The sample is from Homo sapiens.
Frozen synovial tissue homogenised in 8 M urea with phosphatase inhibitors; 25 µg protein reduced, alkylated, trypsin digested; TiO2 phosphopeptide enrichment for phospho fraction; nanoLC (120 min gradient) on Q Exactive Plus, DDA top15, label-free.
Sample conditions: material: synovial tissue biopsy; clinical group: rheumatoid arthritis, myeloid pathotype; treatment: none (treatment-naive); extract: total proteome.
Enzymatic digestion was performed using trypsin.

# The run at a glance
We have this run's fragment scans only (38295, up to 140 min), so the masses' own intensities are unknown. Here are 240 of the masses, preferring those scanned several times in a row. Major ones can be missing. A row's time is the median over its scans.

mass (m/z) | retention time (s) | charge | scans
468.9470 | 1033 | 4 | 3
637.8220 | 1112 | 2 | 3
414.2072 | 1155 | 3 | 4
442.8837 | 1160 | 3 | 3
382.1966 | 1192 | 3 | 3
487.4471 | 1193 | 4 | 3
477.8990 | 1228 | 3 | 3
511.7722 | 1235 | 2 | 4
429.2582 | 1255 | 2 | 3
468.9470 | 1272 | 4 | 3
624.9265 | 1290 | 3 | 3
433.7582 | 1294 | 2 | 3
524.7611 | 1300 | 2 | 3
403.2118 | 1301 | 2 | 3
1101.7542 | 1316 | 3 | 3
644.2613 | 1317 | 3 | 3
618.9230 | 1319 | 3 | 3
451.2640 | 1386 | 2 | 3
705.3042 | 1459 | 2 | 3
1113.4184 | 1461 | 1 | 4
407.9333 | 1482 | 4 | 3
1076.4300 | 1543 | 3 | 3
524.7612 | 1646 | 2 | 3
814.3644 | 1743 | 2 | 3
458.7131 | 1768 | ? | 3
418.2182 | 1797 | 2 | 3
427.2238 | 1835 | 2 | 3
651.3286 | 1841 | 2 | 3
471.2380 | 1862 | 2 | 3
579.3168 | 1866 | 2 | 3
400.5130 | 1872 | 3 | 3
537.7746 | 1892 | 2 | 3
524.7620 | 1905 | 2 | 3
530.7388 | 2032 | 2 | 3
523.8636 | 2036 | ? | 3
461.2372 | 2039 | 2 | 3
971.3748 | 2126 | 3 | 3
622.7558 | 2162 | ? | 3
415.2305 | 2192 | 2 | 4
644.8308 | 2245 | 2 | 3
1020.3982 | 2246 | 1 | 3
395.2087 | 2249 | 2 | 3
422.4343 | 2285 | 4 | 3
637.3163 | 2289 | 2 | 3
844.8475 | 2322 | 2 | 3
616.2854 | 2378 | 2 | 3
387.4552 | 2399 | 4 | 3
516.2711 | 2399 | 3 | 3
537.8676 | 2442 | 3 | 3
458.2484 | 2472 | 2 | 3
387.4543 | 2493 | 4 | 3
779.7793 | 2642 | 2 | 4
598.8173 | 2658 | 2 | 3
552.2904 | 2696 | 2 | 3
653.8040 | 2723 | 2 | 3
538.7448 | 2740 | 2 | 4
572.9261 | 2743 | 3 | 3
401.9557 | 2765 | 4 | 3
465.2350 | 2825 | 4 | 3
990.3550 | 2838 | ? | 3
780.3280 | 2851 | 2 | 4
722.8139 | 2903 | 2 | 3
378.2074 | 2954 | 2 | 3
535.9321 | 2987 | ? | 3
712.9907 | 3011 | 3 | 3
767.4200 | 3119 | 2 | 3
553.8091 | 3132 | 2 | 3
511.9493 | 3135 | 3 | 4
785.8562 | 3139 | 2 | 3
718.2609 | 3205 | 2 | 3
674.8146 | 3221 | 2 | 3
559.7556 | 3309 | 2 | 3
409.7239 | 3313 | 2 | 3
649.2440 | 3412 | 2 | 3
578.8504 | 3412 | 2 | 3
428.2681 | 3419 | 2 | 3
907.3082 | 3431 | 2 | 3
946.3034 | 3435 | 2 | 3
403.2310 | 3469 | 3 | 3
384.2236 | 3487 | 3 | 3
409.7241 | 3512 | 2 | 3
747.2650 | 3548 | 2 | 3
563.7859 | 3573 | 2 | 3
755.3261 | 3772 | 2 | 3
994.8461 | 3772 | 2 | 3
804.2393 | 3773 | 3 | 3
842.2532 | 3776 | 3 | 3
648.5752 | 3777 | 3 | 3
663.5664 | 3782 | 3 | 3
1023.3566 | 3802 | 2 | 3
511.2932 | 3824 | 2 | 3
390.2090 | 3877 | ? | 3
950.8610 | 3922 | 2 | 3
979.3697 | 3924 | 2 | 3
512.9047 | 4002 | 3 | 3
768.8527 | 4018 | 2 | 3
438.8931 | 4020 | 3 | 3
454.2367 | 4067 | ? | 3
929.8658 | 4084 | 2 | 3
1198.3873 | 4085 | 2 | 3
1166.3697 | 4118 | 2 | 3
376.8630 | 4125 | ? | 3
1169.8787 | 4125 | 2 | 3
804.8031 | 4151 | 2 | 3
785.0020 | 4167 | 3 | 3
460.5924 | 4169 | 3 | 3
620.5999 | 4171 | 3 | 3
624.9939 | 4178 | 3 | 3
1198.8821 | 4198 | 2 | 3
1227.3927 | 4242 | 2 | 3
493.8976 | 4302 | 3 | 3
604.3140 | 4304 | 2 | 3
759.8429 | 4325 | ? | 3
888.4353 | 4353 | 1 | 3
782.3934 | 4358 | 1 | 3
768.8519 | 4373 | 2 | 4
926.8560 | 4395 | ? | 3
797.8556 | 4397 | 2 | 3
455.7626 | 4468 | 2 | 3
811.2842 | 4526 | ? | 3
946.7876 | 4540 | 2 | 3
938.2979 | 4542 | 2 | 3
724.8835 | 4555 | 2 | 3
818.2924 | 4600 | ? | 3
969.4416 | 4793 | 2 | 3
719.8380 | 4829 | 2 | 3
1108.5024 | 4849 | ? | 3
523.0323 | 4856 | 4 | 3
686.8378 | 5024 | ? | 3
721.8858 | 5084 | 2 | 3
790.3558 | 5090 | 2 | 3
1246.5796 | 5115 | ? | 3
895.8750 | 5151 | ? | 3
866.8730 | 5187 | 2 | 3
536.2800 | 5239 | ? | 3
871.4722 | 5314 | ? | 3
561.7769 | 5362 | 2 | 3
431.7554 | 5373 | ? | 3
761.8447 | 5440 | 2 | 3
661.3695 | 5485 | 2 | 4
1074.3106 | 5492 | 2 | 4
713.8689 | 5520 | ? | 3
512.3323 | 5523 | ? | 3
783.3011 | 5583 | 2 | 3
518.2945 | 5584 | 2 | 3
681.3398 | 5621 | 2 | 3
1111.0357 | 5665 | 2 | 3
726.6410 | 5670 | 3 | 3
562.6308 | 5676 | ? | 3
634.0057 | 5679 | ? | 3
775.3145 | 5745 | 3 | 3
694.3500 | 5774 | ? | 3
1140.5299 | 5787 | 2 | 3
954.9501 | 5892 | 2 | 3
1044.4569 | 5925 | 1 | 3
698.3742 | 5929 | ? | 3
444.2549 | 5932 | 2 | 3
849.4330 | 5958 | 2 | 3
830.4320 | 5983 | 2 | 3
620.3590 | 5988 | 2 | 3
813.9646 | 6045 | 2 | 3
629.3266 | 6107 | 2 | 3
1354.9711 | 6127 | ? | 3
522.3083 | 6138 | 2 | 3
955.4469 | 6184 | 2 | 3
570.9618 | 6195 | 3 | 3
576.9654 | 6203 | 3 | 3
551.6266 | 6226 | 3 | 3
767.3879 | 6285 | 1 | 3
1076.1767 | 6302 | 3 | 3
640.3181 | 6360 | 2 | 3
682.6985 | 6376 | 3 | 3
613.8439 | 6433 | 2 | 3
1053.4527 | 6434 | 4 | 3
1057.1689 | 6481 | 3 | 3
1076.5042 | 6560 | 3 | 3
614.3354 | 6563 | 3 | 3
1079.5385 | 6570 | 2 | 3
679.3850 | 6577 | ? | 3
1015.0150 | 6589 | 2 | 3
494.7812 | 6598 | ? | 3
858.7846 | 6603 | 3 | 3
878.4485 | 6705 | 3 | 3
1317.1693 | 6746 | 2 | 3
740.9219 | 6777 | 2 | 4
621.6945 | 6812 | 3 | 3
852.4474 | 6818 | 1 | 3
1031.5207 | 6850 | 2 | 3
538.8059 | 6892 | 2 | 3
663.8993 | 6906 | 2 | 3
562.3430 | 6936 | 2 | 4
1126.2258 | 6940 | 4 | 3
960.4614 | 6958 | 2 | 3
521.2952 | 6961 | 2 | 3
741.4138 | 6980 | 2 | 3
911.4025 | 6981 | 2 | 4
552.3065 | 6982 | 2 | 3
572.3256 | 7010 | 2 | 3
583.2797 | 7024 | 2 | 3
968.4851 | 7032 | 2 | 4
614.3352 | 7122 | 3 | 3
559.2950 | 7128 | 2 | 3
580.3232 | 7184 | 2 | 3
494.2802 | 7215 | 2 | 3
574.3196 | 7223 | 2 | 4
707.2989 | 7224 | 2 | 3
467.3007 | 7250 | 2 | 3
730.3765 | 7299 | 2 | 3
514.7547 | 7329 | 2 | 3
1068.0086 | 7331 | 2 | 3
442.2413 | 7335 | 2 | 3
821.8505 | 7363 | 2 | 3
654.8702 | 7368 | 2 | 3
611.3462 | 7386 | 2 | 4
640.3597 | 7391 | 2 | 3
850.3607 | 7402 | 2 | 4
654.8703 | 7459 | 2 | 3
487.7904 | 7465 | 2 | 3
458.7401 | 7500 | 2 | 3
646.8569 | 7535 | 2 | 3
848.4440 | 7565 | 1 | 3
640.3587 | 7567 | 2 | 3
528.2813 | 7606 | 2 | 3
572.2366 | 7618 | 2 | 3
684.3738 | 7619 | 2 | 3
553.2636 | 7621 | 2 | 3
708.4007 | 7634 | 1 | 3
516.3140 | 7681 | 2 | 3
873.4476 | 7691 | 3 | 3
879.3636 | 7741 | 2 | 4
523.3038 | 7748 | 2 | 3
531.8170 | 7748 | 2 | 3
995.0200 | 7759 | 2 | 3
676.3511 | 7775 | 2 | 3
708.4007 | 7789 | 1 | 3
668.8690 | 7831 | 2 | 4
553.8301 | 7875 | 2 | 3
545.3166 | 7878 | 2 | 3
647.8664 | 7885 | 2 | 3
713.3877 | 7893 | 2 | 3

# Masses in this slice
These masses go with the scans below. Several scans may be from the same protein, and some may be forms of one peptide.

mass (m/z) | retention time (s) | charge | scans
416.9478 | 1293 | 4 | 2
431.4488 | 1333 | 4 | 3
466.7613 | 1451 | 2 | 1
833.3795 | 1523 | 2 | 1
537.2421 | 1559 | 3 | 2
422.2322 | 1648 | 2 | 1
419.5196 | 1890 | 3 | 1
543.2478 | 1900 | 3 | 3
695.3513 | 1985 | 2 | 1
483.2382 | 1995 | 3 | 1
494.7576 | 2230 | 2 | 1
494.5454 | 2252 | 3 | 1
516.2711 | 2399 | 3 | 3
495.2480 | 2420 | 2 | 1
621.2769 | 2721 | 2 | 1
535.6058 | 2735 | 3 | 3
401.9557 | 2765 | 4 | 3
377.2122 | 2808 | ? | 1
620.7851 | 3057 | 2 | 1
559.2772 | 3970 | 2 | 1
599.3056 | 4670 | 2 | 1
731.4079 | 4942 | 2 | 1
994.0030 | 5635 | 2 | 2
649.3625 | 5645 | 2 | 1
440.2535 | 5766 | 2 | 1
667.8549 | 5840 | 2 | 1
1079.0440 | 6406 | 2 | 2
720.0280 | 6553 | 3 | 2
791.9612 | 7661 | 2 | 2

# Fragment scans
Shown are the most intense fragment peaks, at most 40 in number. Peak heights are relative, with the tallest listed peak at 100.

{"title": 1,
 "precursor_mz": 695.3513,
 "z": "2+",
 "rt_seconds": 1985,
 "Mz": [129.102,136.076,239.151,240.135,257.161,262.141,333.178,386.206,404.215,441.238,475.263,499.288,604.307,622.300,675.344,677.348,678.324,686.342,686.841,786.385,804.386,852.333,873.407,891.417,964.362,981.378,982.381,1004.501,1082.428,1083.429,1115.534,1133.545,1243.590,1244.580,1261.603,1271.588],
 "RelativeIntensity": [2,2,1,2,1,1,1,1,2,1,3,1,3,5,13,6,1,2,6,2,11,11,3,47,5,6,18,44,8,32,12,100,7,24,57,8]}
Best hit: KQELSEAEQATR
Certainty: almost certain
Lower-ranked matches: none found
Peak labels: b2-18 (239.151); b2-17 (240.135); b2 (257.161); b3 (386.206); y4 (475.263); b4 (499.288); y5 (604.307); y11-18^2+ (622.300); y6 (675.344); precursor-18^2+ (686.342); precursor-17^2+ (686.841); y7 (804.386); y8-18 (873.407); y8 (891.417); y9 (1004.501); y10-18 (1115.534); y10 (1133.545); y11-18 (1243.590); y11-17 (1244.580); y11 (1261.603)

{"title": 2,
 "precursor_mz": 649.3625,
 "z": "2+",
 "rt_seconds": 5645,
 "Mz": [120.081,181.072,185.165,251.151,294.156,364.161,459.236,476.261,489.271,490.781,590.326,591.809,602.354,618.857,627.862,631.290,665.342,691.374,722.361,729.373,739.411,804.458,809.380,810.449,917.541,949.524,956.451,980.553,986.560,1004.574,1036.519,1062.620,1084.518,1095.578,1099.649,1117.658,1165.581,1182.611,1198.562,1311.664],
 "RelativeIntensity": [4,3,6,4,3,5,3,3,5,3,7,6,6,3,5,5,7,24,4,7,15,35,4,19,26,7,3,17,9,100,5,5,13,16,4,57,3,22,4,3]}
Best hit: [+43.0058]-HLSLLTTLSNR
Certainty: highly likely
Lower-ranked matches: none found
Peak labels: b1 (181.072); b2 (294.156); b4-18 (476.261); y5 (590.326); y6 (691.374); y7 (804.458); y8 (917.541); y9-18 (986.560); y9 (1004.574); y10-18 (1099.649); y10 (1117.658)

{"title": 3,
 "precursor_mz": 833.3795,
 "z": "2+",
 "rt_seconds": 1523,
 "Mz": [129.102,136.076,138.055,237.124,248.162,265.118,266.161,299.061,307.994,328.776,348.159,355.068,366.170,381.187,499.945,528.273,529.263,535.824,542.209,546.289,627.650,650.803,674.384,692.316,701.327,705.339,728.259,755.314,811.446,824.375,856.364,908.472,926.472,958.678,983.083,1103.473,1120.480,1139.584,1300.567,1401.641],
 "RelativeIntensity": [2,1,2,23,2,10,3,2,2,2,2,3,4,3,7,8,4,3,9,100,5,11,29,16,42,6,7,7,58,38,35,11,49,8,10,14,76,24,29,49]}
Best hit: TYTC[+57.0215]N[+0.9840]VDHKPSNTK
Certainty: highly likely
Lower-ranked matches: none found
Peak labels: y1-18 (129.102); imm(Y) (136.076); a2 (237.124); y2 (248.162); b2 (265.118); internal HK (266.161); b3-18 (348.159); b3 (366.170); internal DHK (381.187); y5-18 (528.273); y5-17 (529.263); y5 (546.289); y11^2+ (650.803); y6 (674.384); y12-18^2+ (692.316); y12^2+ (701.327); y7 (811.446); precursor-18^2+ (824.375); y8 (926.472); b9 (1120.480); y12 (1401.641)

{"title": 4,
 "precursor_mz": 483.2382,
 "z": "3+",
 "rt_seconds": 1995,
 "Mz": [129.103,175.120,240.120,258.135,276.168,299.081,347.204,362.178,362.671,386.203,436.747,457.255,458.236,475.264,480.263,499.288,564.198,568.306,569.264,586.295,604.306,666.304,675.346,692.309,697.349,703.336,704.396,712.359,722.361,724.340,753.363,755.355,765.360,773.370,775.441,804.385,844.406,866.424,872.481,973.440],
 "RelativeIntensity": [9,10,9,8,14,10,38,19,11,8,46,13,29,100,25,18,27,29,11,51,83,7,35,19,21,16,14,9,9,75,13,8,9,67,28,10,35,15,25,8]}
Best hit: unassigned

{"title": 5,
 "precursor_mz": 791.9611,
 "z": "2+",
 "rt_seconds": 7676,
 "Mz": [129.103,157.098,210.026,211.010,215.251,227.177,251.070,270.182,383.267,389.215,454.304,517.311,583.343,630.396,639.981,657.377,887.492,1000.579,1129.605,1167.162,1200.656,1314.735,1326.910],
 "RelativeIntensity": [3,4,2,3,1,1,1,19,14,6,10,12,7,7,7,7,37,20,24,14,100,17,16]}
Best hit: [+43.0058]-ILLAELEQLKGQGK
Certainty: highly likely
Lower-ranked matches: none found
Peak labels: a1 (129.103); b1 (157.098); internal LL (227.177); b2 (270.182); b3 (383.267); y4 (389.215); b4 (454.304); y5 (517.311); b5 (583.343); y6 (630.396); y12^2+ (657.377); y8 (887.492); y9 (1000.579); y11 (1200.656)

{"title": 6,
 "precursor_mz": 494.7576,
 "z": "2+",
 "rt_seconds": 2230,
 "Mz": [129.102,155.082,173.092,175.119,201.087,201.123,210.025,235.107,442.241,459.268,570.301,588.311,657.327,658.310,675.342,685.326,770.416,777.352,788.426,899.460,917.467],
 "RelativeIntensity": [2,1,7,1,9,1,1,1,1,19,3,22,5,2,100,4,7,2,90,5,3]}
Best hit: AELSEGQVR
Certainty: almost certain
Lower-ranked matches: none found
Peak labels: a2 (173.092); y1 (175.119); b2 (201.087); internal LS (201.123); y4-17 (442.241); y4 (459.268); y5-18 (570.301); y5 (588.311); y6-18 (657.327); y6-17 (658.310); y6 (675.342); y7-18 (770.416); y7 (788.426); y8-18 (899.460); y8 (917.467)

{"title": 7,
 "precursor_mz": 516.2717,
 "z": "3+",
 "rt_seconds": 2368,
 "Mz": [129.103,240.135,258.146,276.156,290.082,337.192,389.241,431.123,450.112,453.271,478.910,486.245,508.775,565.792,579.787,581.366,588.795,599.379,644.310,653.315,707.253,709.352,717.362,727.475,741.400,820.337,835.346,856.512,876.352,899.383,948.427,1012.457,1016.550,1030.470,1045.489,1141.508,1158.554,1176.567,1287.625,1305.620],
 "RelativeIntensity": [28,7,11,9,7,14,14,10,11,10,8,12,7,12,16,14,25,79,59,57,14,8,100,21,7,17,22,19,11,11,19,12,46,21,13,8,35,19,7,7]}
Best hit: LKEC[+57.0215]C[+57.0215]EKPLLEK
Certainty: almost certain
Lower-ranked matches: none found
Peak labels: y1-18 (129.103); y2-18 (258.146); y2 (276.156); internal EC[+57.0215] (290.082); y3 (389.241); internal EC[+57.0215]C[+57.0215] (450.112); internal PLLE (453.271); y8^2+ (508.775); b9^2+ (579.787); y5-18 (581.366); y9^2+ (588.795); y5 (599.379); y10-18^2+ (644.310); y10^2+ (653.315); y11^2+ (717.362); y6 (727.475); b6 (820.337); y7 (856.512); b7 (948.427); y8 (1016.550); b8 (1045.489); b9 (1158.554); y9 (1176.567); y10-18 (1287.625); y10 (1305.620)

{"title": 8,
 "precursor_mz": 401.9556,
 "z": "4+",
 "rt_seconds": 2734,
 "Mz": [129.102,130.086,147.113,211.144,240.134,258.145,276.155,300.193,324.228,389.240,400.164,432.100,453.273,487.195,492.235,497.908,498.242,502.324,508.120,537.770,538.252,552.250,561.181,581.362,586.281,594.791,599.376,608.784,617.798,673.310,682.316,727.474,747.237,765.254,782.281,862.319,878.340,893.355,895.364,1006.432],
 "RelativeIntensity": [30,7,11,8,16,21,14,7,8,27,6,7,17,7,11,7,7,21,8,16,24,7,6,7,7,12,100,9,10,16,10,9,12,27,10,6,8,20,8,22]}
Best hit: no peptide assigned

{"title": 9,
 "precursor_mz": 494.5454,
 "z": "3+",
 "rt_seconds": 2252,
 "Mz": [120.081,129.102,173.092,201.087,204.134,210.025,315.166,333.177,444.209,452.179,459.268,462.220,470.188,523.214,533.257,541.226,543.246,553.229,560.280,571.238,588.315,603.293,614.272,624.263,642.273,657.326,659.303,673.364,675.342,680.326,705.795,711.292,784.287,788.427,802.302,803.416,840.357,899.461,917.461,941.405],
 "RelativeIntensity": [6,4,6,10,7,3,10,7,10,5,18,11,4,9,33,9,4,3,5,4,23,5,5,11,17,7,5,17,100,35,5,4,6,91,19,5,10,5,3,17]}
Best hit: AD[-18.0106]DKETC[+57.0215]FAEEGK
Certainty: about even
Lower-ranked matches: ADD[-18.0106]KETC[+57.0215]FAEEGK, about even; ADDKE[-18.0106]TC[+57.0215]FAEEGK, less likely
Peak labels, taking the likeliest candidate: imm(F) (120.081); y1-18 (129.102); y2 (204.134); y3-18 (315.166); y3 (333.177); y4-18 (444.209); y4 (462.220); internal D[-18.0106]DKE (470.188); b5-18 (523.214); y5 (533.257); b5 (541.226); b6-18 (624.263); b6 (642.273); y6 (680.326); y12^2+ (705.795); b7-18 (784.287); b7 (802.302); y7 (840.357); y8 (941.405)

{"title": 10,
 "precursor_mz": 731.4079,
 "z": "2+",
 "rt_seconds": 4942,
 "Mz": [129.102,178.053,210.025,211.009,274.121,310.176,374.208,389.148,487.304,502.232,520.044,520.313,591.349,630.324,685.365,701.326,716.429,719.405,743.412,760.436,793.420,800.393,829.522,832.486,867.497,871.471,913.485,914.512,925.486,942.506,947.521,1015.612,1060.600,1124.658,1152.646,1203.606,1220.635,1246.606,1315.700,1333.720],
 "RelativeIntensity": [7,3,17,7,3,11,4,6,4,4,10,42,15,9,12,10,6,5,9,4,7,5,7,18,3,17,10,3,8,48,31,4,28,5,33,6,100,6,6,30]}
Best hit: KIC[+57.0215]LDLQAPLYK
Certainty: almost certain
Lower-ranked matches: none found
Peak labels: y1-18 (129.102); internal IC[+57.0215] (274.121); y2 (310.176); internal PLY (374.208); internal C[+57.0215]LD (389.148); internal IC[+57.0215]LD (502.232); y4 (520.313); y5 (591.349); b5 (630.324); y6 (719.405); b6 (743.412); y7 (832.486); b7 (871.471); a8 (914.512); b8-17 (925.486); b8 (942.506); y8 (947.521); y9 (1060.600); b10 (1152.646); y10-17 (1203.606); y10 (1220.635); b11 (1315.700); y11 (1333.720)

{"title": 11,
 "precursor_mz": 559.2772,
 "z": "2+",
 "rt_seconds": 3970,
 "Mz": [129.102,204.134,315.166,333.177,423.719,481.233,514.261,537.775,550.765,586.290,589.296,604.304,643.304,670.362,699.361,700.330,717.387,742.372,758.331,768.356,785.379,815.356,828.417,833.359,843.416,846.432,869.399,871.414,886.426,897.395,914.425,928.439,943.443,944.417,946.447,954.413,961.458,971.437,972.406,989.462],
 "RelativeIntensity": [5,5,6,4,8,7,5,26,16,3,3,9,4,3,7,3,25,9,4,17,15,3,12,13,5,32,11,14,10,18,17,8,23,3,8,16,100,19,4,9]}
Best hit: [+43.0058]-LDELRDEGK
Certainty: highly likely
Lower-ranked matches: none found
Peak labels: a1 (129.102); y2 (204.134); y3-18 (315.166); y3 (333.177); y7^2+ (423.719); y8^2+ (481.233); internal DELR (514.261); precursor-17^2+ (550.765); y5-18 (586.290); y5 (604.304); y6 (717.387); b6-17 (768.356); b6 (785.379); y7-18 (828.417); y7 (846.432); a7 (886.426); b7-17 (897.395); b7 (914.425); y8-18 (943.443); b8-17 (954.413); y8 (961.458); b8 (971.437)

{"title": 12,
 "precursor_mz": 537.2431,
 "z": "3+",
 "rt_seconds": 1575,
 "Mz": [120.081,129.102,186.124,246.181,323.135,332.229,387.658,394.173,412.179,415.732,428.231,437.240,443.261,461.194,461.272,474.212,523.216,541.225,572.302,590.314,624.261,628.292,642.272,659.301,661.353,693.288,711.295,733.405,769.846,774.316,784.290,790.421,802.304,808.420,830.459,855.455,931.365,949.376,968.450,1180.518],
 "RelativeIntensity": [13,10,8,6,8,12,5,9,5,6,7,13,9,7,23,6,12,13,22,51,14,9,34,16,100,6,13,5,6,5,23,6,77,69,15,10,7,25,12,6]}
Best hit: AD[-18.0106]DKETC[+57.0215]FAEEGKK
Certainty: about even
Lower-ranked matches: ADD[-18.0106]KETC[+57.0215]FAEEGKK, about even; ADDKE[-18.0106]TC[+57.0215]FAEEGKK, less likely
Peak labels, taking the likeliest candidate: imm(F) (120.081); y1-18 (129.102); internal GK (186.124); y3 (332.229); b4-18 (394.173); b4 (412.179); y4-18 (443.261); y4 (461.272); b5-18 (523.216); b5 (541.225); y5-18 (572.302); y5 (590.314); b6-18 (624.261); b6 (642.272); y6 (661.353); y13^2+ (769.846); b7-18 (784.290); b7 (802.304); y7 (808.420); b8-18 (931.365); b8 (949.376); y8 (968.450)

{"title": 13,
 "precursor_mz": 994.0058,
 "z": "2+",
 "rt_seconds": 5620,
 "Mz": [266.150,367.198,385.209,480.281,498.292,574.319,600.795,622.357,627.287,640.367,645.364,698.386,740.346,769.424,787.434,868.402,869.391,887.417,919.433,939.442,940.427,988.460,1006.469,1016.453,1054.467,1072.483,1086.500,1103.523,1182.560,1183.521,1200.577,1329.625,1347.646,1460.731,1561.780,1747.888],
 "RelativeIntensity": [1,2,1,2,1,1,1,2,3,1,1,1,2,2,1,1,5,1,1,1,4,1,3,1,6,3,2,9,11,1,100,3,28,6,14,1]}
Best hit: AAPSVTLFPPSSEELQ[+0.9840]ANK
Certainty: about even
Lower-ranked matches: AAPSVTLFPPSSEELQAN[+0.9840]K, about even
Peak labels, taking the likeliest candidate: internal PSVT (385.209); internal PSVTL (498.292); y5 (574.319); y11^2+ (600.795); b7-18 (622.357); b7 (640.367); internal PSVTLF (645.364); b8-18 (769.424); b8 (787.434); y8 (919.433); y9-18 (988.460); y9 (1006.469); y10-17 (1086.500); y10 (1103.523); y11-18 (1182.560); y11 (1200.577); y12-18 (1329.625); y12 (1347.646); y13 (1460.731); y14 (1561.780); y16 (1747.888)

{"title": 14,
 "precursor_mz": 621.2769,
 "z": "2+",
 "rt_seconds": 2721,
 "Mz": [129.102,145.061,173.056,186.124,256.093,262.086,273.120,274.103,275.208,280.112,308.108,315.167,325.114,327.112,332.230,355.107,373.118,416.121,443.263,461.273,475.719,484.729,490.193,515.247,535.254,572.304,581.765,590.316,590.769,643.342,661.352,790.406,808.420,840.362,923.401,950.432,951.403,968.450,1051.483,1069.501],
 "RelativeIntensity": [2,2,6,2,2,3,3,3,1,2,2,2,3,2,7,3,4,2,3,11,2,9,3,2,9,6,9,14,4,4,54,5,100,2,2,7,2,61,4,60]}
Best hit: [+43.0058]-ETC[+57.0215]FAEEGKK
Certainty: highly likely
Lower-ranked matches: none found
Peak labels: y1-18 (129.102); a1 (145.061); b1 (173.056); internal GK (186.124); b2-18 (256.093); internal TC[+57.0215] (262.086); b2 (274.103); y2 (275.208); internal C[+57.0215]F-28 (280.112); internal C[+57.0215]F (308.108); internal EGK (315.167); y3 (332.230); b3-18 (416.121); y4-18 (443.263); y4 (461.273); y8-18^2+ (475.719); y8^2+ (484.729); y9^2+ (535.254); y5-18 (572.304); y5 (590.316); y6-18 (643.342); y6 (661.352); y7-18 (790.406); y7 (808.420); y8-18 (950.432); y8 (968.450); y9-18 (1051.483); y9 (1069.501)

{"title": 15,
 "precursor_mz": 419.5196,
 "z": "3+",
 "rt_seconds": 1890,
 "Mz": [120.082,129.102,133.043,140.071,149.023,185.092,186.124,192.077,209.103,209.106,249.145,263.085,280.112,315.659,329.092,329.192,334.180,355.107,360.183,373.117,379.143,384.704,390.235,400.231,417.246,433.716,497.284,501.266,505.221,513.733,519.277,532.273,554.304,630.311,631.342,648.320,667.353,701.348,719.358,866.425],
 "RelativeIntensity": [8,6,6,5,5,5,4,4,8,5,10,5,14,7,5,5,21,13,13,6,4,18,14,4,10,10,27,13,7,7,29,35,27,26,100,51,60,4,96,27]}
Best hit: ETC[+57.0215]FAEEGK[+58.0055]K
Certainty: more likely than not
Lower-ranked matches: none found
Peak labels: imm(F) (120.082); y1-18 (129.102); imm(C(cam)) (133.043); y5-18^2+ (315.659); y6^2+ (360.183); b3-18 (373.117); internal C[+57.0215]FA (379.143); y3 (390.235); y7^2+ (433.716); y4-18 (501.266); y8-17^2+ (505.221); y8^2+ (513.733); y4 (519.277); y5-18 (630.311); y5 (648.320); y6-18 (701.348); y6 (719.358); y7 (866.425)

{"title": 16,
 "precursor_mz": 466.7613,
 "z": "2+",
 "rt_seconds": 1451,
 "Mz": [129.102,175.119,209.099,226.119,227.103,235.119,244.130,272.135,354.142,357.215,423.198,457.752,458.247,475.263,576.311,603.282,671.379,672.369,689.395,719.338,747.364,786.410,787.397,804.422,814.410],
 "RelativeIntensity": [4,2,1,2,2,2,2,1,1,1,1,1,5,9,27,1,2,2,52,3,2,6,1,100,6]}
Best hit: KDLTSVNR
Certainty: almost certain
Lower-ranked matches: none found
Peak labels: y1 (175.119); b2-18 (226.119); b2-17 (227.103); b2 (244.130); y2-17 (272.135); b3 (357.215); precursor-18^2+ (457.752); precursor-17^2+ (458.247); y4 (475.263); y5 (576.311); y6-18 (671.379); y6-17 (672.369); y6 (689.395); y7-18 (786.410); y7-17 (787.397); y7 (804.422)

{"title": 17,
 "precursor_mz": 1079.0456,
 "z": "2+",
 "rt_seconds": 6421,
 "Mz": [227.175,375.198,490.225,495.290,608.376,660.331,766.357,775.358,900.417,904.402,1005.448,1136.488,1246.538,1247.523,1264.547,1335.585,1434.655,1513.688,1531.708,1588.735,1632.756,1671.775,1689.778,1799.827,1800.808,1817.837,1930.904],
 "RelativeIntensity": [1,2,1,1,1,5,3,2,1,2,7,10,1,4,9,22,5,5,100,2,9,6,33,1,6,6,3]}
Best hit: ILLQGTPVAQMTEDAVDAER
Certainty: almost certain
Lower-ranked matches: none found
Peak labels: b2 (227.175); y3 (375.198); y4 (490.225); b6-18 (608.376); y6 (660.331); y14^2+ (766.357); y7 (775.358); y17-18^2+ (900.417); y8 (904.402); y9 (1005.448); y10 (1136.488); y11-18 (1246.538); y11-17 (1247.523); y11 (1264.547); y12 (1335.585); y13 (1434.655); y14-18 (1513.688); y14 (1531.708); y15 (1632.756); y16-18 (1671.775); y16 (1689.778); y17-18 (1799.827); y17-17 (1800.808); y17 (1817.837); y18 (1930.904)

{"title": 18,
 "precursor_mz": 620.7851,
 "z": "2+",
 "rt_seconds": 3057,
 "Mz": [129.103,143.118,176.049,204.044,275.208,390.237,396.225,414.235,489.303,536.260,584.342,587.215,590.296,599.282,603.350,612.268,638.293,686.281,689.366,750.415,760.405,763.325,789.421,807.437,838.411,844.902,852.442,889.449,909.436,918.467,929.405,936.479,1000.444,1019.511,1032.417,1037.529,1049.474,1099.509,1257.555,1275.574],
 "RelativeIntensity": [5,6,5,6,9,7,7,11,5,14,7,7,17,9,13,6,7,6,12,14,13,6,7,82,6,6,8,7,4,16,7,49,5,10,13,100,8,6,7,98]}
Best hit: [+43.0058]-C[+57.0215]TEGFNVDKK
Certainty: highly likely
Lower-ranked matches: none found
Peak labels: y1-18 (129.103); a1 (176.049); b1 (204.044); y2 (275.208); y3 (390.237); y4 (489.303); y5 (603.350); precursor-17^2+ (612.268); y6 (750.415); y7-18 (789.421); y7 (807.437); y8-18 (918.467); y8 (936.479); y9-18 (1019.511); y9 (1037.529)

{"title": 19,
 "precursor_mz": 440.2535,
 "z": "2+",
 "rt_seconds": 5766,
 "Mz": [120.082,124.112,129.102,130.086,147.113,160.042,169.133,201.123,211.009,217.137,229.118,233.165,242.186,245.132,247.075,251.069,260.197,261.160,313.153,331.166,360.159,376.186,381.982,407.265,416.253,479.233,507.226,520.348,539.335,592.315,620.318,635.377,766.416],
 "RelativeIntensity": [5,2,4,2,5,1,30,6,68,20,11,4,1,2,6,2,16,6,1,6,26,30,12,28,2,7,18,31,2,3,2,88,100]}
Best hit: LMN[+0.9840]IFLK
Certainty: almost certain
Lower-ranked matches: none found
Peak labels: imm(F) (120.082); y1-18 (129.102); y1-17 (130.086); y1 (147.113); internal N[+0.9840]I-28 (201.123); a2 (217.137); internal N[+0.9840]I (229.118); internal IF-28 (233.165); y2-18 (242.186); b2 (245.132); internal MN[+0.9840] (247.075); y2 (260.197); internal IF (261.160); b3 (360.159); internal N[+0.9840]IF (376.186); y3 (407.265); internal MN[+0.9840]IF (507.226); y4 (520.348); y5 (635.377); y6 (766.416)

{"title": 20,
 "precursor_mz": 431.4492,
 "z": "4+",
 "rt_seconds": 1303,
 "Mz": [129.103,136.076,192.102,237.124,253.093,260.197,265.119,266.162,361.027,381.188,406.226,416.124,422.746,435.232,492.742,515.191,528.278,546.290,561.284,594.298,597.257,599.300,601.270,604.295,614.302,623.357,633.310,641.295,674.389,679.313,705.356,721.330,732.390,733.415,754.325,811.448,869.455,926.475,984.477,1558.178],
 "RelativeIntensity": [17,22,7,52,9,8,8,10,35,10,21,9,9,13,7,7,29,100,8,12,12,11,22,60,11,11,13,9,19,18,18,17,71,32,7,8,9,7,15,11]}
Relative to scan 3, the neutral mass is about 57.02 Da heavier. Recurring here: scan 3's b2 and y5. Moved by the same mass, divided by the ion's charge: that scan's y11^2+ to 679.313.
Best hit: TYTC[+57.0215]NVDHK[+58.0055]PSNTK
Certainty: more likely than not
Lower-ranked matches: none found
Peak labels: y1-18 (129.103); imm(Y) (136.076); a2 (237.124); internal DH (253.093); b2 (265.119); y7^2+ (435.232); y8^2+ (492.742); y5-18 (528.278); y5 (546.290); y10^2+ (599.300); y11^2+ (679.313); y12-17^2+ (721.330); y6 (732.390); y7 (869.455); y8 (984.477)

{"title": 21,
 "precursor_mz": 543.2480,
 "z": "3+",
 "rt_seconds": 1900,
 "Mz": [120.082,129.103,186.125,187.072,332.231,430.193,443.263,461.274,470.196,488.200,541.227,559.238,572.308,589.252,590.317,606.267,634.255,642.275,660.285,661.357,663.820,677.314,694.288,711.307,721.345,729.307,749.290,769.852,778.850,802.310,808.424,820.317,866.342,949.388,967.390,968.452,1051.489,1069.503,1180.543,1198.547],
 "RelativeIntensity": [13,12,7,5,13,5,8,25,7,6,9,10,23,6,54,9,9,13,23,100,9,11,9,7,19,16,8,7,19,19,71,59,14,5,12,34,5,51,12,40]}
Compared with scan 14, this peptide measures about 386.18 Da heavier. Shared peaks include scan 14's y3, y4, y5, y6, y7, y8 and y9. Moved by the same mass: that scan's b1 to 559.238 (b5 here), b2 to 660.285 (b6 here).
Best hit: ADDKETC[+57.0215]FAEEGKK
Certainty: almost certain
Lower-ranked matches: none found
Peak labels: imm(F) (120.082); y1-18 (129.103); internal GK (186.125); b2 (187.072); y3 (332.231); b4 (430.193); y4-18 (443.263); y4 (461.274); internal DDKE (488.200); b5-18 (541.227); b5 (559.238); y5-18 (572.308); y5 (590.317); b6-18 (642.275); b6 (660.285); y6 (661.357); y11^2+ (663.820); y12^2+ (721.345); y13-18^2+ (769.852); y13^2+ (778.850); b7-18 (802.310); y7 (808.424); b7 (820.317); b8 (967.390); y8 (968.452); y9-18 (1051.489); y9 (1069.503); y10-18 (1180.543); y10 (1198.547)

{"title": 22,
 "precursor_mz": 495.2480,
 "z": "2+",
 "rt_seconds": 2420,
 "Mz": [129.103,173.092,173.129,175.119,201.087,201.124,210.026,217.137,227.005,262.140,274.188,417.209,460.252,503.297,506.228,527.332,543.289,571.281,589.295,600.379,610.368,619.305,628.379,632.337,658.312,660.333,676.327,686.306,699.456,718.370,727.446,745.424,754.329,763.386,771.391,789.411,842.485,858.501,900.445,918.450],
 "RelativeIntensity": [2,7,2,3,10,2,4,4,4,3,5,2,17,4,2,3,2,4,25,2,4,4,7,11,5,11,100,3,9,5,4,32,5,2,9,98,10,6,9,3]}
Relative to scan 6, this peptide measures about 0.98 Da heavier. Recurring here: that scan's b2 and y1. Moved by the same mass: that scan's y4 to 460.252, y5 to 589.295, y6 to 676.327, y7 to 789.411, y8 to 918.450.
Best hit: AELSEGQ[+0.9840]VR
Certainty: almost certain
Lower-ranked matches: none found
Peak labels: a2 (173.092); internal LS-28 (173.129); y1 (175.119); b2 (201.087); internal LS (201.124); y2 (274.188); y4 (460.252); y5-18 (571.281); y5 (589.295); y6-18 (658.312); y6 (676.327); y7 (789.411); y8-18 (900.445); y8 (918.450)

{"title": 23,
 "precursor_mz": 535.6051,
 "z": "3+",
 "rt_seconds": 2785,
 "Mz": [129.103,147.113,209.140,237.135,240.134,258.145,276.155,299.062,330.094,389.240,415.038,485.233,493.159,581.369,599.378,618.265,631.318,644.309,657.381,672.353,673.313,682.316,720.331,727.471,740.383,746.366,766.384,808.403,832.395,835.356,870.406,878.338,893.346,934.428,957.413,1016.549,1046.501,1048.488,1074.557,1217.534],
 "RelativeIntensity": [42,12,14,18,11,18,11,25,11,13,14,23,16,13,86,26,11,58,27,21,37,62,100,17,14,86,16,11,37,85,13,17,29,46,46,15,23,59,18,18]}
Best hit: LK[+58.0055]EC[+57.0215]C[+57.0215]EKPLLEK
Certainty: less likely
Lower-ranked matches: none found
Peak labels: y1-18 (129.103); y1 (147.113); y2-18 (258.145); y2 (276.155); y3 (389.240); y5-18 (581.369); y5 (599.378); y10-18^2+ (644.309); y6 (727.471); y11^2+ (746.366); b6 (878.338); y8 (1016.549)

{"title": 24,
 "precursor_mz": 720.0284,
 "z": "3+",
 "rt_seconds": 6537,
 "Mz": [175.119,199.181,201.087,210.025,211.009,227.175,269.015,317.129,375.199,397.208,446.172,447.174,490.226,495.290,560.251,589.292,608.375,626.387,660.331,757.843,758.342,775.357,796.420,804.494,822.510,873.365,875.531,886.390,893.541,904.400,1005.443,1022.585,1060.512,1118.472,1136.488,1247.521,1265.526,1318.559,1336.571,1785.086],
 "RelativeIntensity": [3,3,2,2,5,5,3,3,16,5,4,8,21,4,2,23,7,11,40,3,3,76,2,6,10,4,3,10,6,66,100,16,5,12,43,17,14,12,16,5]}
Against scan 17, this peptide measures about 0.99 Da heavier. The peaks in common include scan 17's b2, y3, y4, y6, y7, y8, y9 and y10. Shifted by that mass: scan 17's y11 to 1265.526, y12 to 1336.571.
Best hit: ILLQGTPVAQ[+0.9840]MTEDAVDAER
Certainty: almost certain
Lower-ranked matches: none found
Peak labels: y1 (175.119); a2 (199.181); internal AQ[+0.9840] (201.087); b2 (227.175); y3 (375.199); internal PVAQ[+0.9840] (397.208); y4 (490.226); y5 (589.292); b6-18 (608.375); b6 (626.387); y6 (660.331); y14-18^2+ (757.843); y14-18^2+ iso1 (758.342); y7 (775.357); b8-18 (804.494); b8 (822.510); b9-18 (875.531); y8-18 (886.390); b9 (893.541); y8 (904.400); y9 (1005.443); b10 (1022.585); y10-18 (1118.472); y10 (1136.488); y11-18 (1247.521); y11 (1265.526); y12-18 (1318.559); y12 (1336.571)

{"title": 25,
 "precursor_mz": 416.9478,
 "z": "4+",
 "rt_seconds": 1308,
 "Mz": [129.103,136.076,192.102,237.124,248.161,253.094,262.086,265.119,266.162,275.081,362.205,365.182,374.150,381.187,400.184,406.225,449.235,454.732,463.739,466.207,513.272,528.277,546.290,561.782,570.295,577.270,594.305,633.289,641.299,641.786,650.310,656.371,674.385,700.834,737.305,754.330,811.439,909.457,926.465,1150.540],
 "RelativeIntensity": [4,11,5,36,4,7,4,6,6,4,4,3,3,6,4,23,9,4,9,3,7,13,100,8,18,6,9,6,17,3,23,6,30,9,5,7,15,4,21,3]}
Relative to scan 3, this peptide measures about 0.98 Da lighter. The peaks in common include scan 3's b2, y2, y5, y6, y7 and y8. Moved by the same mass, divided by the ion's charge: that scan's y11^2+ to 650.310, y12^2+ to 700.834.
Best hit: TYTC[+57.0215]NVDHKPSNTK
Certainty: almost certain
Lower-ranked matches: none found
Peak labels: y1-18 (129.103); imm(Y) (136.076); a2 (237.124); y2 (248.161); internal DH (253.094); internal TC[+57.0215] (262.086); b2 (265.119); internal HK (266.162); internal C[+57.0215]N (275.081); y3 (362.205); internal C[+57.0215]NV (374.150); internal DHK (381.187); internal PSNT (400.184); y7^2+ (406.225); y4 (449.235); y8-18^2+ (454.732); y8^2+ (463.739); internal NVDH (466.207); y9^2+ (513.272); y5-18 (528.277); y5 (546.290); y10-17^2+ (561.782); y10^2+ (570.295); y11-18^2+ (641.299); y11^2+ (650.310); y6-18 (656.371); y6 (674.385); y12^2+ (700.834); y7 (811.439); y8 (926.465)

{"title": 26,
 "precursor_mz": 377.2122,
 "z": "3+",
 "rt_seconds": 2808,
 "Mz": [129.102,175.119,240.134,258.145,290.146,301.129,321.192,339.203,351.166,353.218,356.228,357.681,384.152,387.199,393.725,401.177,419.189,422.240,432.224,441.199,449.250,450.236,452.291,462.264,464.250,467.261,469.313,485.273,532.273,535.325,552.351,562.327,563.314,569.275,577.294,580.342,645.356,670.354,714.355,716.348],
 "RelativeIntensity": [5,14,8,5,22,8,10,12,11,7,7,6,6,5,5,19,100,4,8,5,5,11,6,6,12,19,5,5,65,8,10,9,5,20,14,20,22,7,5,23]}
Best hit: EKVQLIEDR
Certainty: almost certain
Lower-ranked matches: none found
Peak labels: y1 (175.119); b2-18 (240.134); b2 (258.145); y2 (290.146); b3-18 (339.203); b6^2+ (356.228); y3-18 (401.177); y3 (419.189); b4-18 (467.261); internal KVQL (469.313); b4 (485.273); y4 (532.273); b5-18 (580.342); y5 (645.356)

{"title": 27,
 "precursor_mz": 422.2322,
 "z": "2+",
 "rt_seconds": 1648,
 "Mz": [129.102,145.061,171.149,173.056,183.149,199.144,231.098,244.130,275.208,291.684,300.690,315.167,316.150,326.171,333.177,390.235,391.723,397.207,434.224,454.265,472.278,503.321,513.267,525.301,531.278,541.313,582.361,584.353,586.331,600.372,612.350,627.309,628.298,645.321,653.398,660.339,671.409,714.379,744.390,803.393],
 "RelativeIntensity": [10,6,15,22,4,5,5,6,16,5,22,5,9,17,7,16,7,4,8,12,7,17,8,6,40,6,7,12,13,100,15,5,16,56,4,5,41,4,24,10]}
Best hit: [+43.0058]-EAPIDKK
Certainty: highly likely
Lower-ranked matches: none found
Peak labels: y1-18 (129.102); a1 (145.061); b1 (173.056); internal DK (244.130); y2 (275.208); y5-18^2+ (291.684); y5^2+ (300.690); internal PID (326.171); y3 (390.235); internal APID (397.207); internal PIDK (454.265); y4 (503.321); y5-18 (582.361); y5 (600.372); y6-18 (653.398); y6 (671.409)

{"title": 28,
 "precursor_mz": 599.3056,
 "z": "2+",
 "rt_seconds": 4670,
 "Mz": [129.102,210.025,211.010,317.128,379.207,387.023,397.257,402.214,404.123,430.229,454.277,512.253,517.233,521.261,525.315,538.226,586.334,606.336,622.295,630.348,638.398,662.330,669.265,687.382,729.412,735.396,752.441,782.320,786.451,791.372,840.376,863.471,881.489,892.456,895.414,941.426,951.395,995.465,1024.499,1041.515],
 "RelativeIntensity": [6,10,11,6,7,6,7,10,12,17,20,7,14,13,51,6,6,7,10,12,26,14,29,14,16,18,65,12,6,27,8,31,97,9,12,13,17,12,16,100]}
Best hit: [+43.0058]-LC[+57.0215]ENIAGHLK
Certainty: more likely than not
Lower-ranked matches: none found
Peak labels: a1 (129.102); b2 (317.128); internal IAGH (379.207); y3 (397.257); internal C[+57.0215]EN (404.123); y4 (454.277); y9-18^2+ (512.253); y9^2+ (521.261); y5 (525.315); y6 (638.398); y7 (752.441); y8-18 (863.471); y8 (881.489); y9 (1041.515)

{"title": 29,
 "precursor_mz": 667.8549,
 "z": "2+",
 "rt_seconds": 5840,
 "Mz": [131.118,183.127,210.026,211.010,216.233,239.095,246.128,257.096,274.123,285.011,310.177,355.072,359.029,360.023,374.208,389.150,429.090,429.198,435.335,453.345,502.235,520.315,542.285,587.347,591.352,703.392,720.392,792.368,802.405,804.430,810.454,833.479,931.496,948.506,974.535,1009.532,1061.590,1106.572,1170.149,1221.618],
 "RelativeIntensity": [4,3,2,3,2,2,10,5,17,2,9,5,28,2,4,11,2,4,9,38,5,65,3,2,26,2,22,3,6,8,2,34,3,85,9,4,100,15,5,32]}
Against scan 10, this peptide measures about 127.11 Da lighter. Recurring here: that scan's y2, y4 and y5.
Best hit: IC[+57.0215]LDLQ[+0.9840]APLYK
Certainty: almost certain
Lower-ranked matches: none found
Peak labels: a2 (246.128); b2 (274.123); y2 (310.177); internal PLY (374.208); internal C[+57.0215]LD (389.150); internal DLQ[+0.9840]A (429.198); b4 (502.235); y4 (520.315); y5 (591.352); y6 (720.392); y7 (833.479); y8 (948.506); y9 (1061.590); y10 (1221.618)

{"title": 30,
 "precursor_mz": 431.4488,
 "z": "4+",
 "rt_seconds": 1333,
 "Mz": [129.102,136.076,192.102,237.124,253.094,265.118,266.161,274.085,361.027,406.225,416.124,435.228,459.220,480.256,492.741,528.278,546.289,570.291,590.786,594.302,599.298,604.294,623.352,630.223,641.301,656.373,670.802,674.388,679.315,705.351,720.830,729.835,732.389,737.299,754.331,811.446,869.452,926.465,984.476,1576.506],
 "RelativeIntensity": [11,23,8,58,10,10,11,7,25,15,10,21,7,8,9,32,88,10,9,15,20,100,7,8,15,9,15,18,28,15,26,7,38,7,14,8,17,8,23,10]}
Compared with scan 25, the neutral mass is about 58.00 Da heavier. Recurring here: scan 25's b2 and y5. Moved by the same mass, divided by the ion's charge: scan 25's y6 to 732.389, y7 to 869.452, y7^2+ to 435.228, y8 to 984.476, y8^2+ to 492.741.
Best hit: TYTC[+57.0215]NVDHK[+58.0055]PSNTK
Certainty: about even
Lower-ranked matches: none found
Peak labels: y1-18 (129.102); imm(Y) (136.076); a2 (237.124); internal DH (253.094); b2 (265.118); y7^2+ (435.228); y8^2+ (492.741); y5-18 (528.278); y5 (546.289); y10-17^2+ (590.786); y10^2+ (599.298); y11-17^2+ (670.802); y11^2+ (679.315); y12-18^2+ (720.830); y12^2+ (729.835); y6 (732.389); y7 (869.452); y8 (984.476)

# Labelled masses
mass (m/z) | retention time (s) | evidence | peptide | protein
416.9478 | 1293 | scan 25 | TYTC[+57.0215]NVDHKPSNTK | IGHG2 (or a close relative)
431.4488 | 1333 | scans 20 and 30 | TYTC[+57.0215]NVDHK[+58.0055]PSNTK (uncertain) | IGHG2 (or a close relative), if the peptide is right
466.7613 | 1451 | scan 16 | KDLTSVNR | SPTB
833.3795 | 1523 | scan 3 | TYTC[+57.0215]N[+0.9840]VDHKPSNTK | IGHG2 (or a close relative)
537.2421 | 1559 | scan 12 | AD[-18.0106]DKETC[+57.0215]FAEEGKK (site uncertain) | ALB
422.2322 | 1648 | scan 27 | [+43.0058]-EAPIDKK | MYL9 (or a close relative)
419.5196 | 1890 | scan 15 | ETC[+57.0215]FAEEGK[+58.0055]K (uncertain) | ALB, if the peptide is right
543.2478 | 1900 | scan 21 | ADDKETC[+57.0215]FAEEGKK | ALB
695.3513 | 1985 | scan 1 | KQELSEAEQATR | C3
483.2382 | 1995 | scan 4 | unlabelled | -
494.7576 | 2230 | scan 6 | AELSEGQVR | TPM1 (or a close relative)
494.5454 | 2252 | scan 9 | AD[-18.0106]DKETC[+57.0215]FAEEGK (site uncertain) | ALB
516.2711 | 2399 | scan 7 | LKEC[+57.0215]C[+57.0215]EKPLLEK | ALB
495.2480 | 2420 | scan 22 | AELSEGQ[+0.9840]VR | TPM1 (or a close relative)
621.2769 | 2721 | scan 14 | [+43.0058]-ETC[+57.0215]FAEEGKK | ALB
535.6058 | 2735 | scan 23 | LK[+58.0055]EC[+57.0215]C[+57.0215]EKPLLEK (only a guess) | ALB, if the peptide is right
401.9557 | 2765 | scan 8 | unlabelled | -
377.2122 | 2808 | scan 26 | EKVQLIEDR | SPTB
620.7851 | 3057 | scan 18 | [+43.0058]-C[+57.0215]TEGFNVDKK | VTN
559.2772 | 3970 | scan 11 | [+43.0058]-LDELRDEGK | ALB
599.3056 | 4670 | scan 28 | [+43.0058]-LC[+57.0215]ENIAGHLK (uncertain) | CAT, if the peptide is right
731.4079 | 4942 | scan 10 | KIC[+57.0215]LDLQAPLYK | PF4
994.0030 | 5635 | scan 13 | AAPSVTLFPPSSEELQ[+0.9840]ANK (site uncertain) | IGLC2 (or a close relative)
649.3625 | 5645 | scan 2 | [+43.0058]-HLSLLTTLSNR | GC
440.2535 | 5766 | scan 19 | LMN[+0.9840]IFLK | C3
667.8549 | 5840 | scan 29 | IC[+57.0215]LDLQ[+0.9840]APLYK | PF4
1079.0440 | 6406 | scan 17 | ILLQGTPVAQMTEDAVDAER | C3
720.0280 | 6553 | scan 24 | ILLQGTPVAQ[+0.9840]MTEDAVDAER | C3
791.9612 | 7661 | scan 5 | [+43.0058]-ILLAELEQLKGQGK | VIM

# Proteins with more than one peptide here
- Scans 1, 17, 19 and 24: 3 peptides of Complement C3 (C3, P01024). These scans cover residues 428-439, 790-796 and 980-999 of its 1663 residues.
- Scans 7, 9, 11, 12, 14 and 21: 5 peptides of Albumin (ALB, P02768). These scans cover residues 206-214, 299-310 and 585-598 of its 609 residues. Scans 15 and 23 may belong here too.
- Scans 10 and 29: 2 peptides of Platelet factor 4 (PF4, P02776). These scans cover residues 81-92 of its 101 residues.
- Scans 16 and 26: 2 peptides of Spectrin beta chain, erythrocytic (SPTB, P11277). These scans cover residues 1247-1255 and 1409-1416 of its 2137 residues.